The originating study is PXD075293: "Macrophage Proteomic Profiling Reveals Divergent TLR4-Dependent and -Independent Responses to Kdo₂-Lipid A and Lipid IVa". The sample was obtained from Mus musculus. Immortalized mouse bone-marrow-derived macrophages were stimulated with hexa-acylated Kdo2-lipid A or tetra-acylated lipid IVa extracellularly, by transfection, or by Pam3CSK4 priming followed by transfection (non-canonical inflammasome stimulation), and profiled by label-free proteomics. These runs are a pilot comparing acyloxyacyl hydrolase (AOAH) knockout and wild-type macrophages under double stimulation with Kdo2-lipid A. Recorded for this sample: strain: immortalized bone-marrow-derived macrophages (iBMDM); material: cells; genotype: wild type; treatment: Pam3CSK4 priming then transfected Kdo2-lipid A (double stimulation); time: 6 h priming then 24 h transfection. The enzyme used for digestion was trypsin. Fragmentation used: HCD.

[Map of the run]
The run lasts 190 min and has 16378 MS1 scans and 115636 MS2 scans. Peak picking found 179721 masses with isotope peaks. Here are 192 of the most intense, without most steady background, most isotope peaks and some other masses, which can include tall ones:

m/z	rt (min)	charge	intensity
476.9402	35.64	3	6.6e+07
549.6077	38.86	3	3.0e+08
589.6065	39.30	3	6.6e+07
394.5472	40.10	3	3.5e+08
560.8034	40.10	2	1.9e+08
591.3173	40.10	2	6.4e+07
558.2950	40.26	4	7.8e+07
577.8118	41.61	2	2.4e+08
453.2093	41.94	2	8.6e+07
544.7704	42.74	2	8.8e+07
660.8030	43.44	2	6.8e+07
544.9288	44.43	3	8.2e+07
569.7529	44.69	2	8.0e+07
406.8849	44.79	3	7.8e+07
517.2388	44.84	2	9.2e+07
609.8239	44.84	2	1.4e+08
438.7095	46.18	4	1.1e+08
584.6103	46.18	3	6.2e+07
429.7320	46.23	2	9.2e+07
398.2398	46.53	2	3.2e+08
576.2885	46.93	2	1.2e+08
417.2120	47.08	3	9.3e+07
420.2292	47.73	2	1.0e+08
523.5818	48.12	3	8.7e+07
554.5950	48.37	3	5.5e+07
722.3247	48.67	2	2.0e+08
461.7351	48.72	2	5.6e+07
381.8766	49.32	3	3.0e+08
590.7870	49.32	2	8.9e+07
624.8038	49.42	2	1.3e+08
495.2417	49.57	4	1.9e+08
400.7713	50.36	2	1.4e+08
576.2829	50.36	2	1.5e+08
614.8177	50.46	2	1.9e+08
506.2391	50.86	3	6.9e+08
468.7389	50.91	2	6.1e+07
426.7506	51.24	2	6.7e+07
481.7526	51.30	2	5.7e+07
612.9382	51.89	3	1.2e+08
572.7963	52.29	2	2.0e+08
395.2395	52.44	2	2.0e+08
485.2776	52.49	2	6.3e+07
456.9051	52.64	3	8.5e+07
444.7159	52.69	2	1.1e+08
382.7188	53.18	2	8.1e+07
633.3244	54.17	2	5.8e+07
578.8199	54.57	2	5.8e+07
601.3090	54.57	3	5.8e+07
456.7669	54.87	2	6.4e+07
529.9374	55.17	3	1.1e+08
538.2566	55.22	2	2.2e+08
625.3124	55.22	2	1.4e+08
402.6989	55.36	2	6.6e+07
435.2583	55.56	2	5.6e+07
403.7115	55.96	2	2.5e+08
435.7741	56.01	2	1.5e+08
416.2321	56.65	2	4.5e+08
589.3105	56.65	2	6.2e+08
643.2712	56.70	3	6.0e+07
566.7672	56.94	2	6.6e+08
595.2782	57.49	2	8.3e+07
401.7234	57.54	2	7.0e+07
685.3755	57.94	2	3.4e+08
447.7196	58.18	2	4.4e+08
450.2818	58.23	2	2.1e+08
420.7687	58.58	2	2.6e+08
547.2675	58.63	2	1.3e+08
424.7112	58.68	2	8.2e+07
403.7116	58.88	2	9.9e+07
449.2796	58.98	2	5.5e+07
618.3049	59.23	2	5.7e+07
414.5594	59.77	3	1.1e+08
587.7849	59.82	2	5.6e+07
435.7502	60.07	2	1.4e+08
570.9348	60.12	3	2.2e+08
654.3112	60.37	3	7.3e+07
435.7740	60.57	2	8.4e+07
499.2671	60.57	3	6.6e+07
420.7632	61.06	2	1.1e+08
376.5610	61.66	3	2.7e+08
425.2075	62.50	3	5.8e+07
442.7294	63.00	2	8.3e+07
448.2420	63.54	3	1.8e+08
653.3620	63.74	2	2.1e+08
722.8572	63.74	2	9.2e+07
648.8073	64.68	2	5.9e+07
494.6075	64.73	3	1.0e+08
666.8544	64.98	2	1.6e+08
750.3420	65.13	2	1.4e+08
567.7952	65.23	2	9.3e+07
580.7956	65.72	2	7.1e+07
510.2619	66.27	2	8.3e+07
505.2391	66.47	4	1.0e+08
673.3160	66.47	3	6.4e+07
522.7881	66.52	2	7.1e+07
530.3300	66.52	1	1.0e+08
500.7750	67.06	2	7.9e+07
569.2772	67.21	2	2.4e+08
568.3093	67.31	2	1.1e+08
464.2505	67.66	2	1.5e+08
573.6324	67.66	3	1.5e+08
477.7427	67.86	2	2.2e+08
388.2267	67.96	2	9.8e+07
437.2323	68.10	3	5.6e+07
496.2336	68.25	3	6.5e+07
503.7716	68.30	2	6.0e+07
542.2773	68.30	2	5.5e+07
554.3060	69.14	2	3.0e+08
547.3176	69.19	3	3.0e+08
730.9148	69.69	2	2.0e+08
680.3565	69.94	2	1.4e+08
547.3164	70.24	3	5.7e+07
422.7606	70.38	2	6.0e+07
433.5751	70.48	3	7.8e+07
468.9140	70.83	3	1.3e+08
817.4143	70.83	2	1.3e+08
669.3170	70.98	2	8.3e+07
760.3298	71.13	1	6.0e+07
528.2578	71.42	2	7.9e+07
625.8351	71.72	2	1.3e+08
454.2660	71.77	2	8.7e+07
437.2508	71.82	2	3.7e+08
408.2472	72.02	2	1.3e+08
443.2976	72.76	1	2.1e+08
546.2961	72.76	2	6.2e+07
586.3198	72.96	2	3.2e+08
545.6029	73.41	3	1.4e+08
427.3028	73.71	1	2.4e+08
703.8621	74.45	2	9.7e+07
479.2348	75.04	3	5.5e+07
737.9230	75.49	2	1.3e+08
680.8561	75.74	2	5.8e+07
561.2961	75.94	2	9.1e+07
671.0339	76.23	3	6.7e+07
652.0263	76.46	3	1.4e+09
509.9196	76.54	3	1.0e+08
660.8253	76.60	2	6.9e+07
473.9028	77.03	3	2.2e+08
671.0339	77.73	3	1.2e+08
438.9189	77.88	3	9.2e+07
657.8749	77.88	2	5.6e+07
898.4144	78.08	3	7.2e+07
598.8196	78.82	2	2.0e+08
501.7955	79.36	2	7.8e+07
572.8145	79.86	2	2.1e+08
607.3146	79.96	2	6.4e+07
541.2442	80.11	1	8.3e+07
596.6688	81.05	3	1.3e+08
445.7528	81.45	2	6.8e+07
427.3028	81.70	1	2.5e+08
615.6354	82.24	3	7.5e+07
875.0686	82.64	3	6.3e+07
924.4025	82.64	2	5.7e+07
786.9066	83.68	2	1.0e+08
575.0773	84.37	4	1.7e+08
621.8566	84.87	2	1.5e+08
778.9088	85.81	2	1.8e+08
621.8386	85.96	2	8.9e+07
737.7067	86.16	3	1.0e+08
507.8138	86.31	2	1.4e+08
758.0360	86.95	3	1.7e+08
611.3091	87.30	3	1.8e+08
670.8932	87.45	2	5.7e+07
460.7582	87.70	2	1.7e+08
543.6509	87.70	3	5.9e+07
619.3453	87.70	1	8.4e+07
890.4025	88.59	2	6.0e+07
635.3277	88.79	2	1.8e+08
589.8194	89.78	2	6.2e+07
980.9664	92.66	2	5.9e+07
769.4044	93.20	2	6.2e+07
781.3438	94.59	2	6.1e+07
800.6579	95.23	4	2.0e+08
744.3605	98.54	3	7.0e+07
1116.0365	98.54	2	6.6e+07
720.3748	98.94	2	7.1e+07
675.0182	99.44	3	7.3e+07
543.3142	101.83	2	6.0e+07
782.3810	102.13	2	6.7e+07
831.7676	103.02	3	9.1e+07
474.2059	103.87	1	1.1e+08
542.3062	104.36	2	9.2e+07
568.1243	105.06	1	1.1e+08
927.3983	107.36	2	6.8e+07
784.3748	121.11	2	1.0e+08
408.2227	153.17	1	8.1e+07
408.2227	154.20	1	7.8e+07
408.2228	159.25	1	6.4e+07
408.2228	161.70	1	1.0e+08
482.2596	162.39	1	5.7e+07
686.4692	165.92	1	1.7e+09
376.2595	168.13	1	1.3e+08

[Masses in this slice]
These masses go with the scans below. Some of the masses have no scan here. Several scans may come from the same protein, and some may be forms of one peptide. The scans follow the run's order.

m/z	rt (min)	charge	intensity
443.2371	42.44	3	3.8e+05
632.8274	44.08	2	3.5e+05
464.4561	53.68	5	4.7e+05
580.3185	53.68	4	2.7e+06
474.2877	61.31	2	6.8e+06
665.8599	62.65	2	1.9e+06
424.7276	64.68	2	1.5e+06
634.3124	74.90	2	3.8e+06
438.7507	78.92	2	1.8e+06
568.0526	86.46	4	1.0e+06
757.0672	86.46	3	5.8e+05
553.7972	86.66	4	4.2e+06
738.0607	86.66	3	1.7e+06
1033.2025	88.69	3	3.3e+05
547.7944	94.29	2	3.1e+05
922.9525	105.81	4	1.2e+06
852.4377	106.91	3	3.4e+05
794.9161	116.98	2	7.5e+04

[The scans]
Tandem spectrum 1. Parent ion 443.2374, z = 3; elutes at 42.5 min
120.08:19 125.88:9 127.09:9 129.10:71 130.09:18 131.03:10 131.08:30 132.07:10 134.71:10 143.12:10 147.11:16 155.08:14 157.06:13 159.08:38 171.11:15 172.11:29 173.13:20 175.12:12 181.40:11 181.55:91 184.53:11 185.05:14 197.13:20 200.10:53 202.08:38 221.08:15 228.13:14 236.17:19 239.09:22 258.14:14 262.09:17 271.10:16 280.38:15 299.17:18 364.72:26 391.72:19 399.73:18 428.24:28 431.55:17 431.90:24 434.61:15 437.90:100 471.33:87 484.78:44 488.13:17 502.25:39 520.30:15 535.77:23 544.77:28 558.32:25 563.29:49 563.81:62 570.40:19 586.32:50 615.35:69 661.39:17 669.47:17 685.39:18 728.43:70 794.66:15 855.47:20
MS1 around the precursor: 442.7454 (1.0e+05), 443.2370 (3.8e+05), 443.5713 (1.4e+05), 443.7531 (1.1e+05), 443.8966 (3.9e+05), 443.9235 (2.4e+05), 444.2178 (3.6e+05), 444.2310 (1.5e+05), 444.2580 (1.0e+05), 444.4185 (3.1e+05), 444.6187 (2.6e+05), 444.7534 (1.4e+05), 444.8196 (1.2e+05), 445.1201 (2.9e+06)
Proposed sequence: SNSALGHVNSTIK [almost certain]
Protein: Reticulon-4 (Rtn4, Q99P72)
Peak annotations:
129.10,y1-H2O+
563.81,y11++
484.78,y9++
202.08,b2+
428.24,y8++
855.47,y8+
130.09,y1-NH3+
399.73,y7++
661.39,y6+
271.10,b3-H2O+
147.11,y1+
520.30,y10++
185.05,b2-NH3+

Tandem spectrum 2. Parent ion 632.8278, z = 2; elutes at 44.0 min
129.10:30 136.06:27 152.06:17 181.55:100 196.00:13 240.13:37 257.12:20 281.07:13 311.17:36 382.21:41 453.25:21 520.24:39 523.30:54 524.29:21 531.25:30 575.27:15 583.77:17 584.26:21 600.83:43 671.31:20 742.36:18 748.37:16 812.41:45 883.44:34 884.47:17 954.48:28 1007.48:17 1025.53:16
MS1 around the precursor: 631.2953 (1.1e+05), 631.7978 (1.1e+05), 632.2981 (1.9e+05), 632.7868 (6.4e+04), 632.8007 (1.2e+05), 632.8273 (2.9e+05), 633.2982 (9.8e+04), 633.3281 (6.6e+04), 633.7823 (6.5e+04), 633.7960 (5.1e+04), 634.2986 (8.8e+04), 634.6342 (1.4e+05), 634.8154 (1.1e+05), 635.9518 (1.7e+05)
Proposed sequence: APAAAAAM[Oxidation]APPGPR [almost certain]
Protein: Dihydrolipoyllysine-residue acetyltransferase component of pyruvate dehydrogenase complex, mitochondrial (Dlat, Q8BMF4)
Peak annotations:
523.30,y5+
812.41,y8+
600.83,p-CH4SO++
382.21,b5+
240.13,b3+
311.17,b4+
883.44,y9+
954.48,y10+
524.29,b7+
453.25,b6+
671.31,b8+
742.36,b9+
1025.53,y11+

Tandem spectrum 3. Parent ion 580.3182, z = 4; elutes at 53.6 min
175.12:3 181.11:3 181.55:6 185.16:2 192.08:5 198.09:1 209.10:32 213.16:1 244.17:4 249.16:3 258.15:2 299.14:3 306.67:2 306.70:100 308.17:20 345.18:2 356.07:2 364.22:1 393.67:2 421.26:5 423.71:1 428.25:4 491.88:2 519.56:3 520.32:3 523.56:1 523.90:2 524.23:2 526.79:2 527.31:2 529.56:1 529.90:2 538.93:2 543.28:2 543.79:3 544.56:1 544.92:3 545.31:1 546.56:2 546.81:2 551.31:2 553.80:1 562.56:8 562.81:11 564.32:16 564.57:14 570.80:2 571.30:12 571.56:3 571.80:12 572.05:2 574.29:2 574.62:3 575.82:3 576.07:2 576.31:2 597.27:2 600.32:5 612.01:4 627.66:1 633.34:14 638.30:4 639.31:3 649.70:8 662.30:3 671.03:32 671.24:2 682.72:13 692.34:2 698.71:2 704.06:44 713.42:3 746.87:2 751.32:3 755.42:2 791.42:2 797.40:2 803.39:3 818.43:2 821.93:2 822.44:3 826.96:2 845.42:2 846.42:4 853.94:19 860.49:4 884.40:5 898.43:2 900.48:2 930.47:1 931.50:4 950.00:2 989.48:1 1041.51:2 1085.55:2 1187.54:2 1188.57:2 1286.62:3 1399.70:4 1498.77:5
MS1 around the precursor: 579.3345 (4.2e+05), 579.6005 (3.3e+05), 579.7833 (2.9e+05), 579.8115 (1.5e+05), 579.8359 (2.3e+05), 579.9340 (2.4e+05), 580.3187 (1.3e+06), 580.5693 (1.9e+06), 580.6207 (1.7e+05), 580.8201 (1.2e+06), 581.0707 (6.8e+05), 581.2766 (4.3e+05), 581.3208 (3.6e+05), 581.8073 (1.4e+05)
Proposed sequence: AHVIVM[Oxidation]AATNRPNSIDPALRR [highly likely]
Protein: Transitional endoplasmic reticulum ATPase (Vcp, Q01853)
Peak annotations:
306.70,y5++
704.06,y19+++
209.10,b2+
671.03,y18+++
308.17,b3+
853.94,b16++
564.32,p-CH4SO++++
633.34,y17+++
564.57,p-CH4SO++++ M+1
562.81,y20++++ M+1
562.56,y20++++
421.26,b4+
600.32,y16+++
575.82,p-H2O++++
181.11,a2+
520.32,b5+
299.14,internal PNS
175.12,y1+
845.42,b16-NH3++
551.31,y15+++
791.42,b8-H2O+
185.16,internal VI-CO
755.42,y13++
576.07,p-NH3++++
213.16,internal VI

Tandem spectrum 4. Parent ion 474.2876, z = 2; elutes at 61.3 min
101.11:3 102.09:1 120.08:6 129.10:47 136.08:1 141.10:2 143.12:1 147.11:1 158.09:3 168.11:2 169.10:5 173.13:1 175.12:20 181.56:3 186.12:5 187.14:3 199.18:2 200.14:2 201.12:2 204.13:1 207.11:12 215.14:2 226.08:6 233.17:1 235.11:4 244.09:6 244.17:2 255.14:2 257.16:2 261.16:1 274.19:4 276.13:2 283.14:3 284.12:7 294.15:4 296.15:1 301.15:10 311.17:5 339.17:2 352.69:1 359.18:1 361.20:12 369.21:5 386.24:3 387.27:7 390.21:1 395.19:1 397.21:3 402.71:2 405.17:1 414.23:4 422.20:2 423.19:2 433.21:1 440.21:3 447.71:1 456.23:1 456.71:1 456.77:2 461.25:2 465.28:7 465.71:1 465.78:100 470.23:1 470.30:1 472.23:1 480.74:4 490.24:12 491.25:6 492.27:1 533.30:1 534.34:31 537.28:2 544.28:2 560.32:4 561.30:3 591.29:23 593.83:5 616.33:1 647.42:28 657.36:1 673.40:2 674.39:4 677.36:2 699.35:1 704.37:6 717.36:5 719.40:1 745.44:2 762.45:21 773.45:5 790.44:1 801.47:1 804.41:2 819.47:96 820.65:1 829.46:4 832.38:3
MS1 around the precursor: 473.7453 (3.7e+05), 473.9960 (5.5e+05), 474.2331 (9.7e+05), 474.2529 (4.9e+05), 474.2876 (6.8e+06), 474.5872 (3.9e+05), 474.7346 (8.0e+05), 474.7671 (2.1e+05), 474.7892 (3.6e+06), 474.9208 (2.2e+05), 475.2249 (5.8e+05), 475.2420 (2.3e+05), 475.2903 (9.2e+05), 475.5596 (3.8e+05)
Proposed sequence: KGDIFLVR [almost certain]
Protein: Transitional endoplasmic reticulum ATPase (Vcp, Q01853)
Peak annotations:
465.78,p-NH3++
819.47,y7+
534.34,y4+
647.42,y5+
762.45,y6+
175.12,y1+
301.15,b3+
284.12,b3-NH3+
465.28,p-H2O++
387.27,y3+
120.08,imm F
186.12,b2+
773.45,b7+
169.10,b2-NH3+
274.19,y2+
674.39,b6+
414.23,b4+
283.14,b3-H2O+
386.24,a4+
397.21,b4-NH3+
561.30,b5+
158.09,y1-NH3+
101.11,a1+
257.16,y2-NH3+
544.28,b5-NH3+
168.11,b2-H2O+
261.16,internal IF
657.36,b6-NH3+
433.21,internal GDIF
233.17,internal IF-CO

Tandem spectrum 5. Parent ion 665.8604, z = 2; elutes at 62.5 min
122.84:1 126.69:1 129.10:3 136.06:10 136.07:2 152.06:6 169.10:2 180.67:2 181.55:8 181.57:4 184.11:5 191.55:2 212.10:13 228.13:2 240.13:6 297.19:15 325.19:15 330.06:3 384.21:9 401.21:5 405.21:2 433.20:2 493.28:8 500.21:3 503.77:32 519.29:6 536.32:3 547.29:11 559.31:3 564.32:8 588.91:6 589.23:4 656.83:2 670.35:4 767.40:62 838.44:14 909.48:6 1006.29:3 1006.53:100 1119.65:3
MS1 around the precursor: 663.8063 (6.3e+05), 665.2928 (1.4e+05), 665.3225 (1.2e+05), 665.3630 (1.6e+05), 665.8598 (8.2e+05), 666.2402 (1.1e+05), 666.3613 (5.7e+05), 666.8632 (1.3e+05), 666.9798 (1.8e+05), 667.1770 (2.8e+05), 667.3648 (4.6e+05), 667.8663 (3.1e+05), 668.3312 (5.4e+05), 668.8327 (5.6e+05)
Proposed sequence: [Carbamidomethyl]-GPLPAAPPTAPER [more likely than not]
Protein: Reticulon-4 (Rtn4, Q99P72), if the peptide is right
Peak annotations:
1006.53,y10+
767.40,y7+
503.77,y10++
325.19,b3+
297.19,a3+
838.44,y8+
212.10,b2+
384.21,y7++
564.32,b6+
493.28,b5+
909.48,y9+
240.13,internal PAA
184.11,a2+
401.21,y3+
670.35,y6+
536.32,a6+
169.10,internal PA

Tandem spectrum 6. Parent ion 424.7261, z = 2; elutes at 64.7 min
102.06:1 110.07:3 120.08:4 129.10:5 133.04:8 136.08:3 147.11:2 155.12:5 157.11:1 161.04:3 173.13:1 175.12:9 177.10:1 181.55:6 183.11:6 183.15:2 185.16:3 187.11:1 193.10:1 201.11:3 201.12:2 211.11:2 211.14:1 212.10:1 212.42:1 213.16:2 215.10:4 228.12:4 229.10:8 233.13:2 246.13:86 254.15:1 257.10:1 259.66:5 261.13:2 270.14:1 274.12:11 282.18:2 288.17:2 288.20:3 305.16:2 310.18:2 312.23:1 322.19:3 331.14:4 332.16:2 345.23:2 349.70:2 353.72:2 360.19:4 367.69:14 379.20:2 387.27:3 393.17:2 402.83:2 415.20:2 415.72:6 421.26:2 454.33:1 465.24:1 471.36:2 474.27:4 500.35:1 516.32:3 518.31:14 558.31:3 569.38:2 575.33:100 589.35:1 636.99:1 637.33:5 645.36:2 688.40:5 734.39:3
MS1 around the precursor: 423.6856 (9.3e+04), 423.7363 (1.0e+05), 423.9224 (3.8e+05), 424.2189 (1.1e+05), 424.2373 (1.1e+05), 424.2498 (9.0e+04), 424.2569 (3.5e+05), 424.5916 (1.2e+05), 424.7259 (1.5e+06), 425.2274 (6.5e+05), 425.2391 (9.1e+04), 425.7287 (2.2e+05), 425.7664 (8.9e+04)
Proposed sequence: C[Carbamidomethyl]IGPVFR [highly likely]
Protein: Aspartate--tRNA ligase, cytoplasmic (Dars1, Q922B2)
Peak annotations:
575.33,y5+
246.13,a2+
518.31,y4+
274.12,b2+
175.12,y1+
133.04,a1+
415.72,p-H2O++
259.66,y4++
120.08,imm F
331.14,b3+
558.31,y5-NH3+
322.19,y2+
421.26,y3+
305.16,y2-NH3+
288.17,y5++
157.11,y1-H2O+
254.15,internal GPV

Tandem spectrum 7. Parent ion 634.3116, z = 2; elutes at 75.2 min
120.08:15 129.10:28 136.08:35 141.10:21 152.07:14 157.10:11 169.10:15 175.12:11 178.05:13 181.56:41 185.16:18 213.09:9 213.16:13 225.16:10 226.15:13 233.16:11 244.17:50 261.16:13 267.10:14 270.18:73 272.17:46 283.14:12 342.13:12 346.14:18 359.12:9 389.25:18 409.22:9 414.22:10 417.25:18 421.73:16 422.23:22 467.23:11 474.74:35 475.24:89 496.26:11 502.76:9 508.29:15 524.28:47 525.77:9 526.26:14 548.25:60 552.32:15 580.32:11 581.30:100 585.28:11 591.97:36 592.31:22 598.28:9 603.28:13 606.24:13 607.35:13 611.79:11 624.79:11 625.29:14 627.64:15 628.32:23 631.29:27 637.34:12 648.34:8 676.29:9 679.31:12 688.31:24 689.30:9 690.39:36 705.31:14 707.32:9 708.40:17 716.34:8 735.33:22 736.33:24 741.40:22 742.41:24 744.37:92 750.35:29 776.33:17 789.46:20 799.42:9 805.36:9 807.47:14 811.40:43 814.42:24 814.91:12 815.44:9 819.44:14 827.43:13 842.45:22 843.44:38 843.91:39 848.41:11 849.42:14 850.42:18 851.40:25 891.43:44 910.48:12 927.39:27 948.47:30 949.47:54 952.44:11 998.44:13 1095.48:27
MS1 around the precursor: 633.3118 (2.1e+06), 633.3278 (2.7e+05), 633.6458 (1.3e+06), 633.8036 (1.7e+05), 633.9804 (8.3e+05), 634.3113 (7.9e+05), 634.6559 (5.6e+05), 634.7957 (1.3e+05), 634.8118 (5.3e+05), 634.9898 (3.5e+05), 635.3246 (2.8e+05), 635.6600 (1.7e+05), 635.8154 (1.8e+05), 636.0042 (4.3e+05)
Proposed sequence: GVLFYGPP[Oxidation]GC[Carbamidomethyl]GK [less likely]
Protein: Transitional endoplasmic reticulum ATPase (Vcp, Q01853), if the peptide is right
Peak annotations:
270.18,b3+
136.08,imm Y
129.10,a2+
631.29,y6+
688.31,y7+
417.25,b4+
389.25,a4+
120.08,imm F
552.32,a5+
998.44,y9+
637.34,b6+
580.32,b5+
157.10,b2+

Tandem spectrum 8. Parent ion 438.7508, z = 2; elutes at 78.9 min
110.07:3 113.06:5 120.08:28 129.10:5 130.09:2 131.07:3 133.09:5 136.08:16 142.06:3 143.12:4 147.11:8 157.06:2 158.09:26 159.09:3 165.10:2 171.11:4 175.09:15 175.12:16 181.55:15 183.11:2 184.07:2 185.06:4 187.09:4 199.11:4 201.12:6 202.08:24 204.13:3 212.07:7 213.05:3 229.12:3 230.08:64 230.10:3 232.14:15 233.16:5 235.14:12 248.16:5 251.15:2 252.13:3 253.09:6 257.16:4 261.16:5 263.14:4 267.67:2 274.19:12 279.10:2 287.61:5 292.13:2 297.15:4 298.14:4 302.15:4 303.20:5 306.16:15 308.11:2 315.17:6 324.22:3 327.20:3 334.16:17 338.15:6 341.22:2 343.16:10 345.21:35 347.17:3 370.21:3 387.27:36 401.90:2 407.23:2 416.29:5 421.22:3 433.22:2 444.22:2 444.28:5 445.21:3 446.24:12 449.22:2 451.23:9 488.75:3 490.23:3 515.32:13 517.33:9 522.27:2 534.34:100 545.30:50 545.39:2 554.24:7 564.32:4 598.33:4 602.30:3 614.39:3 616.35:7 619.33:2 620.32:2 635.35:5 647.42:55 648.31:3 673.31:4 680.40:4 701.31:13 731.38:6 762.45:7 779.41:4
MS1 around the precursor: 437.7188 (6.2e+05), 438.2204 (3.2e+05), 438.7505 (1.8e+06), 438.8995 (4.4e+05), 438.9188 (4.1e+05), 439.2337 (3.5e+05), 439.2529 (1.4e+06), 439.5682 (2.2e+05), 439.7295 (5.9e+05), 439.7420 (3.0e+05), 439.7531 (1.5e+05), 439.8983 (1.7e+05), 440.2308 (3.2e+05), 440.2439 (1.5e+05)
Compared with scan 4, this peptide measures about 71.07 Da lighter. Shared peaks include that scan's y1+, y2+, y3+, y4+, y5+ and y6+. Shifted by that mass: scan 4's b3+ to 230.08 (b2+ here), b4+ to 343.16 (b3+ here), b5+ to 490.23 (b4+ here).
Proposed sequence: [Carbamidomethyl]-GDIFLVR [more likely than not]
Protein: Transitional endoplasmic reticulum ATPase (Vcp, Q01853), if the peptide is right
Peak annotations:
534.34,y4+
230.08,b2+
647.42,y5+
387.27,y3+
120.08,imm F
158.09,y1-NH3+
202.08,a2+
175.12,y1+
274.19,y2+
343.16,b3+
212.07,b2-H2O+
762.45,y6+
201.12,internal DI-CO
315.17,a3+
233.16,internal IF-CO
261.16,internal IF
257.16,y2-NH3+
229.12,internal DI
324.22,y5++
490.23,b4+
267.67,y4++

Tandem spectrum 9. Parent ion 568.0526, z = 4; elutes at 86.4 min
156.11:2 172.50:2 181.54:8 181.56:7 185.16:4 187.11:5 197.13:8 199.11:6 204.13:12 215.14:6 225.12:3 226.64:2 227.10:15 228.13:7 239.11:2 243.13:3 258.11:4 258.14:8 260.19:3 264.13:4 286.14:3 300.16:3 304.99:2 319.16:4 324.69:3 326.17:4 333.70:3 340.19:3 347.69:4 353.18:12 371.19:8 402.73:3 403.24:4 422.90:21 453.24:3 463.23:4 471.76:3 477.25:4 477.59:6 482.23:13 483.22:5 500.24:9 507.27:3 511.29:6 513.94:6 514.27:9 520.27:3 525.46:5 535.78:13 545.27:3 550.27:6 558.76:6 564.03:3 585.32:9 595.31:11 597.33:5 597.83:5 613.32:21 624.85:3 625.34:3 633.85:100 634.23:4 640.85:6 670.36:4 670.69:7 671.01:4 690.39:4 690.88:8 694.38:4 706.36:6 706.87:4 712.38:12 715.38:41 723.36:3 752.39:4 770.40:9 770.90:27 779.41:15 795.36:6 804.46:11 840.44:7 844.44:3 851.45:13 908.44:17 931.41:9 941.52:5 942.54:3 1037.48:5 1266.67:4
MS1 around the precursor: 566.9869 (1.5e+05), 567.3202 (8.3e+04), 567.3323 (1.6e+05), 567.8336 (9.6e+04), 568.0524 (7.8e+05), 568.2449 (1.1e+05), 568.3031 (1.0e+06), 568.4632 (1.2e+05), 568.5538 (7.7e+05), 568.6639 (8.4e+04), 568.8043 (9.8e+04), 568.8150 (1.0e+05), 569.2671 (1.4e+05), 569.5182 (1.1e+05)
Proposed sequence: ELQELVQYPVEHPDKFLK[Carbamidomethyl] [about even]; else ELQELVQYPVEHPDK[Carbamidomethyl]FLK [less likely]; else ELQELVQYPVEHPD[Carbamidomethyl]KFLK [less likely]
Positional isomers that this scan does not fully resolve.
Protein: Transitional endoplasmic reticulum ATPase (Vcp, Q01853), if the peptide is right
Peak annotations, assuming the first:
633.85,y10++
715.38,y11++
770.90,y12-NH3++
422.90,y10+++
613.32,b5+
779.41,y12++
482.23,b4-H2O+
712.38,b6+
353.18,b3-H2O+
204.13,y1+
595.31,b5-H2O+
804.46,y6+
500.24,b4+
585.32,y9++
770.40,y12-H2O++
197.13,internal PV
371.19,b3+
228.13,internal VQ
840.44,b7+
706.36,y11-H2O++
477.59,y11+++ M+1
215.14,a2+
941.52,y7+
187.11,y1-NH3+
706.87,y11-NH3++
477.25,y11+++
694.38,b6-H2O+
258.11,internal QE
463.23,internal PVEH
690.39,y5-NH3+
1266.67,y10+
326.17,internal PVE
625.34,y10-NH3++
402.73,y6++
624.85,y10-H2O++
243.13,b2+
225.12,b2-H2O+

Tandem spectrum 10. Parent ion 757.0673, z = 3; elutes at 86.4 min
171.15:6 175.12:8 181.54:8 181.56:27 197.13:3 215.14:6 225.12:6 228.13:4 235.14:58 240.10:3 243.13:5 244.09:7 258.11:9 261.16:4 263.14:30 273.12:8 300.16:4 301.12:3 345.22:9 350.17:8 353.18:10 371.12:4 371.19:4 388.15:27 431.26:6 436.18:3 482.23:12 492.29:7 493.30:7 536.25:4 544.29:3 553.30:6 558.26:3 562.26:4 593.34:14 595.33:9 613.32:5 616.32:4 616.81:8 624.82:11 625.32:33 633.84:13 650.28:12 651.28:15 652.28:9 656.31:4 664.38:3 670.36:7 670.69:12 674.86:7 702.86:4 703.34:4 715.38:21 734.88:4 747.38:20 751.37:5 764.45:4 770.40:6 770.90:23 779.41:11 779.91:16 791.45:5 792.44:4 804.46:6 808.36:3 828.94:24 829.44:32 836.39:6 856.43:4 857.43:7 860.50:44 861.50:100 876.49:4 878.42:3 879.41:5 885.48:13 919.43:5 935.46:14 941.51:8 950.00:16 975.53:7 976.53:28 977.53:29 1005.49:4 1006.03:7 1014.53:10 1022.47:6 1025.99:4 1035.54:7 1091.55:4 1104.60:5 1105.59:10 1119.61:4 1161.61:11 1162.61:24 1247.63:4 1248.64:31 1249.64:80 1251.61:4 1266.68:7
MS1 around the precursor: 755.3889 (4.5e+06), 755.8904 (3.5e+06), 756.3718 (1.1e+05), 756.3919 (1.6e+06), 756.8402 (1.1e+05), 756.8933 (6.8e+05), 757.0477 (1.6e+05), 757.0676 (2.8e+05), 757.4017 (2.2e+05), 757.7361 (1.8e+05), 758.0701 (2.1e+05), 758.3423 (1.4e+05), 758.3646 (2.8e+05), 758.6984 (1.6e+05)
Proposed sequence: ELQELVQYPVEHPDK[Carbamidomethyl]FLK [about even]; else ELQELVQYPVEHPD[Carbamidomethyl]KFLK [less likely]
Positional isomers that this scan does not fully resolve.
Protein: Transitional endoplasmic reticulum ATPase (Vcp, Q01853), if the peptide is right
Peak annotations, assuming the first:
1249.64,y10-NH3+
625.32,y10-NH3++
829.44,y13++ M+1
828.94,y13++
770.90,y12-NH3++
715.38,y11++
950.00,y15++
633.84,y10++
885.48,y14++
482.23,b4-H2O+
779.41,y12++
353.18,b3-H2O+
941.51,y7+
1266.68,y10+
215.14,a2+
770.40,y12-H2O++
225.12,b2-H2O+
804.46,y6+
613.32,b5+
243.13,b2+
876.49,y14-H2O++
371.19,b3+
1005.49,b16++

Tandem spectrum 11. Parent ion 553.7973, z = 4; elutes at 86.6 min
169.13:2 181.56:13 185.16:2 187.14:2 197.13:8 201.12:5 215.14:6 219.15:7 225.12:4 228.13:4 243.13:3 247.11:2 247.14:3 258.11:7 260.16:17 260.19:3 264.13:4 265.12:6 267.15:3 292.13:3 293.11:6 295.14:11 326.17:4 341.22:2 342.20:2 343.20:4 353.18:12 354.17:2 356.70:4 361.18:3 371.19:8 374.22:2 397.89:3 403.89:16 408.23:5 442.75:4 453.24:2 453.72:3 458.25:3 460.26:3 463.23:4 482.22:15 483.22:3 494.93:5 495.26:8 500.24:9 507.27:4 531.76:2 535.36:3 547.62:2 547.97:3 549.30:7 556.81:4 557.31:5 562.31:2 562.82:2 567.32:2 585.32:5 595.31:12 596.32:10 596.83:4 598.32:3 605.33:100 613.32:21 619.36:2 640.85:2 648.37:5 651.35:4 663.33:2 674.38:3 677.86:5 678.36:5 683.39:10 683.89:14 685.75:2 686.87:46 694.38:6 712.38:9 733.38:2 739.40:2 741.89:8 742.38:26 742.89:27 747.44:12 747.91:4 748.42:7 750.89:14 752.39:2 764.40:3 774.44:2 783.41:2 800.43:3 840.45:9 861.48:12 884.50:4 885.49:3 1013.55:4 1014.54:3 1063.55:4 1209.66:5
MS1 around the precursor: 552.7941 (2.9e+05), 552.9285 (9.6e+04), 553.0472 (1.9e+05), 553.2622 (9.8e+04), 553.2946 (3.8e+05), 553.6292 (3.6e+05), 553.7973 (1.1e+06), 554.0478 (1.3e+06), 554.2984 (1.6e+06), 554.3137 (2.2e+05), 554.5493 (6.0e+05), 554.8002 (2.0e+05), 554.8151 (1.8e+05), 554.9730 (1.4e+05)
Proposed sequence: ELQELVQYPVEHPDKFLK [almost certain]
Protein: Transitional endoplasmic reticulum ATPase (Vcp, Q01853)
Peak annotations:
605.33,y10++
686.87,y11++
742.89,y12-NH3++ M+1
742.38,y12-NH3++
613.32,b5+
403.89,y10+++
482.22,b4-H2O+
750.89,y12++
353.18,b3-H2O+
747.44,y6+
595.31,b5-H2O+
596.32,y10-H2O++
712.38,b6+
500.24,b4+
840.45,b7+
371.19,b3+
741.89,y12-H2O++
197.13,internal PV
258.11,internal QE
549.30,p-H2O++++
215.14,a2+
694.38,b6-H2O+
557.31,y9++ M+1
678.36,y11-NH3++
677.86,y11-H2O++
1209.66,y10+
585.32,a5+
228.13,internal VQ
326.17,internal PVE
556.81,y9++
264.13,internal QY-CO
884.50,y7+
507.27,y8++
442.75,y7++
225.12,b2-H2O+
596.83,y10-NH3++
463.23,internal PVEH
1013.55,y8+
343.20,a3+
800.43,y13++
458.25,y11+++
260.19,y2+
535.36,y4+
243.13,b2+
292.13,internal QY
354.17,b3-NH3+
341.22,internal LVQ
169.13,internal PV-CO
342.20,internal ELV
374.22,y6++
733.38,b12++
Another precursor seems to contribute: FVNVVPTFGK [z=2] - b2+ 247.14, b3+ 361.18, b4+ 460.26, y6+ 648.37, y8+ 861.48

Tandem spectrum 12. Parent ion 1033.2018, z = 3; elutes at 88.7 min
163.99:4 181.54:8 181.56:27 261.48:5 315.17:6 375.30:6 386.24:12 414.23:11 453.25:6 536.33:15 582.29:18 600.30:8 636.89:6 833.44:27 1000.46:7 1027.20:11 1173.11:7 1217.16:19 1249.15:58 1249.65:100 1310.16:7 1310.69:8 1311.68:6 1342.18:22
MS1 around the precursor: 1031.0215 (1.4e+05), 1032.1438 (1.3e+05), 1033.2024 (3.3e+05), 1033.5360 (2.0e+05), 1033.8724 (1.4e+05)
Proposed sequence: SGLGVGEP[Oxidation]GPLGGSAAGESQMGLPPPPAALRPR via the M+1 peak [less likely]; else SGLGVGEPGPLGGSAAGESQM[Oxidation]GLPPPPAALRPR via the M+1 peak [less likely]
Positional isomers that this scan does not fully resolve.
Protein: PDZ domain-containing protein GIPC1 (Gipc1, Q9Z0G0), if the peptide is right
Peak annotations, assuming the first:
1249.65,y26++ M+1
1249.15,y26++
1342.18,y28++
582.29,b7-H2O+
536.33,y10++
386.24,a5+
414.23,b5+
1027.20,p-NH3+++
600.30,b7+
315.17,b4+
453.25,b6-H2O+

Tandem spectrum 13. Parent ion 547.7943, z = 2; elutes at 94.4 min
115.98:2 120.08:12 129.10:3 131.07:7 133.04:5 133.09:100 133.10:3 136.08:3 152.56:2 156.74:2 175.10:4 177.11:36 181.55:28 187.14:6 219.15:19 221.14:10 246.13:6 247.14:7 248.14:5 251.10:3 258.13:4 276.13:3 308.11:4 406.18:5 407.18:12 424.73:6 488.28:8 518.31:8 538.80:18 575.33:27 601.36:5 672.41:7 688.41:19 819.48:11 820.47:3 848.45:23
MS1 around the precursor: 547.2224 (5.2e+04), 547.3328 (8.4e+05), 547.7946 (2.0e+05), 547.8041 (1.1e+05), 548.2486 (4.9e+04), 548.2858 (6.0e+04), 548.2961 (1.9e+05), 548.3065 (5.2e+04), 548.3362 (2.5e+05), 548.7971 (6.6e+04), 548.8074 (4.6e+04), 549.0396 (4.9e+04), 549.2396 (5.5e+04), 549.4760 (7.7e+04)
Proposed sequence: VFC[Carbamidomethyl]IGPVFR [almost certain]
Protein: Aspartate--tRNA ligase, cytoplasmic (Dars1, Q922B2)
Peak annotations:
575.33,y5+
848.45,y7+
219.15,a2+
688.41,y6+
407.18,b3+
120.08,imm F
518.31,y4+
247.14,b2+
424.73,y7++
133.04,imm C(cam)

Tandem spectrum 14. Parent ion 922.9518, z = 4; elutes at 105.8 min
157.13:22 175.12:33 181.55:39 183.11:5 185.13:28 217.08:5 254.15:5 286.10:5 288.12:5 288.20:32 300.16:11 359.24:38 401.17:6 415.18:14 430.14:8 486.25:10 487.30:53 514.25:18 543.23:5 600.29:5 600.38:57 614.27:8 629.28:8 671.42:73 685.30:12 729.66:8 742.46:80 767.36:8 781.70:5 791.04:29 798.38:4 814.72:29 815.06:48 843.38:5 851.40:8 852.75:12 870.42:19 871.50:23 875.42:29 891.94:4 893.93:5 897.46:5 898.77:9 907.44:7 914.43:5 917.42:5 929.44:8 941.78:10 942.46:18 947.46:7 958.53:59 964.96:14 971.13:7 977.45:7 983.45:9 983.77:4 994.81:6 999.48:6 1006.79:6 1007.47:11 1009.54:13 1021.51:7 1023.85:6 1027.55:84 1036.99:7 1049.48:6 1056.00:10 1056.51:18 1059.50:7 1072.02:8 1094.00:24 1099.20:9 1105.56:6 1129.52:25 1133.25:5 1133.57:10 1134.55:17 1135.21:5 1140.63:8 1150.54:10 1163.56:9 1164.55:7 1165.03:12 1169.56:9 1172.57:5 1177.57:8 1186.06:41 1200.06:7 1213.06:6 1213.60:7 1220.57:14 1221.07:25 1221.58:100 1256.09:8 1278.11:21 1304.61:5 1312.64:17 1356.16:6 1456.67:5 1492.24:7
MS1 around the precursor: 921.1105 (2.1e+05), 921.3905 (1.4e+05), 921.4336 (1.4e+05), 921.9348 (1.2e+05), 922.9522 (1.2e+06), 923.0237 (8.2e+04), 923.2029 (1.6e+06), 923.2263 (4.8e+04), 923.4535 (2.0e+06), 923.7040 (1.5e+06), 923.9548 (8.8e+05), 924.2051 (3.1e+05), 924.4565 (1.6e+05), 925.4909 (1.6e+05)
Proposed sequence: none found

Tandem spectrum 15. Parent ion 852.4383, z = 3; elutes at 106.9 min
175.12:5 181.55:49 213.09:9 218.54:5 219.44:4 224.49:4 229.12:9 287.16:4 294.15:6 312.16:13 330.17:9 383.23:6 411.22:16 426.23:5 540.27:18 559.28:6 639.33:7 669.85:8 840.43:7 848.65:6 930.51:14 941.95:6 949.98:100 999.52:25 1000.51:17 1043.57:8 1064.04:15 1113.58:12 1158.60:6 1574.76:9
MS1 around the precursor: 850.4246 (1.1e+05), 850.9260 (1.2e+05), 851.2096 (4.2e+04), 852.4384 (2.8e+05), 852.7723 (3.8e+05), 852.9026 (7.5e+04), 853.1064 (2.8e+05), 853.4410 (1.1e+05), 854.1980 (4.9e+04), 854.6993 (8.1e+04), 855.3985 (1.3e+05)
Proposed sequence: ETVVEVPQVTWEDIGGLEDVK[Carbamidomethyl]R [less likely]; else ETVVEVPQVTWEDIGGLE[Carbamidomethyl]DVKR [less likely]; else ETVVEVPQVTWEDIGGLED[Carbamidomethyl]VKR [less likely]
Positional isomers that this scan does not fully resolve.
Protein: Transitional endoplasmic reticulum ATPase (Vcp, Q01853), if the peptide is right
Peak annotations, assuming the first:
949.98,y16++
999.52,y17++
540.27,b5-H2O+
411.22,b4-H2O+
1064.04,y18++
930.51,y8+
312.16,b3-H2O+
1113.58,y19++
213.09,b2-H2O+
330.17,b3+
1574.76,y13+
229.12,internal VE
1043.57,y9+
639.33,b6-H2O+
1158.60,y10+
175.12,y1+

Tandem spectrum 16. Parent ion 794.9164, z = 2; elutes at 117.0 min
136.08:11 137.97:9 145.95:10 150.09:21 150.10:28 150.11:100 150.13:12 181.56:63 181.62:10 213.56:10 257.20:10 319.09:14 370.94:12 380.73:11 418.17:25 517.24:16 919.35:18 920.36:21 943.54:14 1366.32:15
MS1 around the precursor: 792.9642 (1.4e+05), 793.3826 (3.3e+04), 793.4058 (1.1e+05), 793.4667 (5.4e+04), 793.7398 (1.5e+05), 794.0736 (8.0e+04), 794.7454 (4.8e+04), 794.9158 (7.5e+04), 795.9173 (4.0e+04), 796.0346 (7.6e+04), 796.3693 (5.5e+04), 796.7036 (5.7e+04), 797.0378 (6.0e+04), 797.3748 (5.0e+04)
Proposed sequence: [Acetyl]-M[Oxidation]EVVEAAAQLQTLK [highly likely]
Protein: H/ACA ribonucleoprotein complex non-core subunit NAF1 (Naf1, Q3UMQ8)
Peak annotations:
418.17,b3+
517.24,b4+
943.54,y9+
319.09,b2+

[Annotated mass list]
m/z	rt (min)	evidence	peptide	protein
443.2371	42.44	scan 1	SNSALGHVNSTIK	Rtn4
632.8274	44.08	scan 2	APAAAAAM[Oxidation]APPGPR	Dlat
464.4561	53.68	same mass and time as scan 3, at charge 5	AHVIVM[Oxidation]AATNRPNSIDPALRR	Vcp
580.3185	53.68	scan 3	AHVIVM[Oxidation]AATNRPNSIDPALRR	Vcp
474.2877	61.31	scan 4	KGDIFLVR	Vcp
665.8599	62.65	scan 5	[Carbamidomethyl]-GPLPAAPPTAPER (uncertain)	Rtn4, if the peptide is right
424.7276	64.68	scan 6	C[Carbamidomethyl]IGPVFR	Dars1
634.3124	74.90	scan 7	GVLFYGPP[Oxidation]GC[Carbamidomethyl]GK (only a guess)	Vcp, if the peptide is right
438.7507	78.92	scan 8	[Carbamidomethyl]-GDIFLVR (uncertain)	Vcp, if the peptide is right
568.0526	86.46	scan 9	ELQELVQYPVEHPDKFLK[Carbamidomethyl] (uncertain)	Vcp, if the peptide is right
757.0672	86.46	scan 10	ELQELVQYPVEHPDK[Carbamidomethyl]FLK (only a guess)	Vcp, if the peptide is right
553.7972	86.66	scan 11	ELQELVQYPVEHPDKFLK	Vcp
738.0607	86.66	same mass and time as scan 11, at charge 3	ELQELVQYPVEHPDKFLK	Vcp
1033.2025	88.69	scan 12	SGLGVGEP[Oxidation]GPLGGSAAGESQMGLPPPPAALRPR via the M+1 peak (only a guess)	Gipc1, if the peptide is right
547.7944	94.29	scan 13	VFC[Carbamidomethyl]IGPVFR	Dars1
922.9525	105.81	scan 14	unknown	-
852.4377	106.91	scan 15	ETVVEVPQVTWEDIGGLEDVK[Carbamidomethyl]R (only a guess)	Vcp, if the peptide is right
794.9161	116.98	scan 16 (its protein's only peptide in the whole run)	[Acetyl]-M[Oxidation]EVVEAAAQLQTLK	Naf1 (rests on one peptide)

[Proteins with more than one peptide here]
- Scans 3, 4 and 11: 3 peptides of Transitional endoplasmic reticulum ATPase (Vcp, Q01853). These scans cover residues 148-155, 339-359 and 488-505 of its 806 residues. Scans 7, 8, 9, 10 and 15 may belong here too.
- Scans 6 and 13: 2 peptides of Aspartate--tRNA ligase, cytoplasmic (Dars1, Q922B2). These scans cover residues 265-273 of its 501 residues.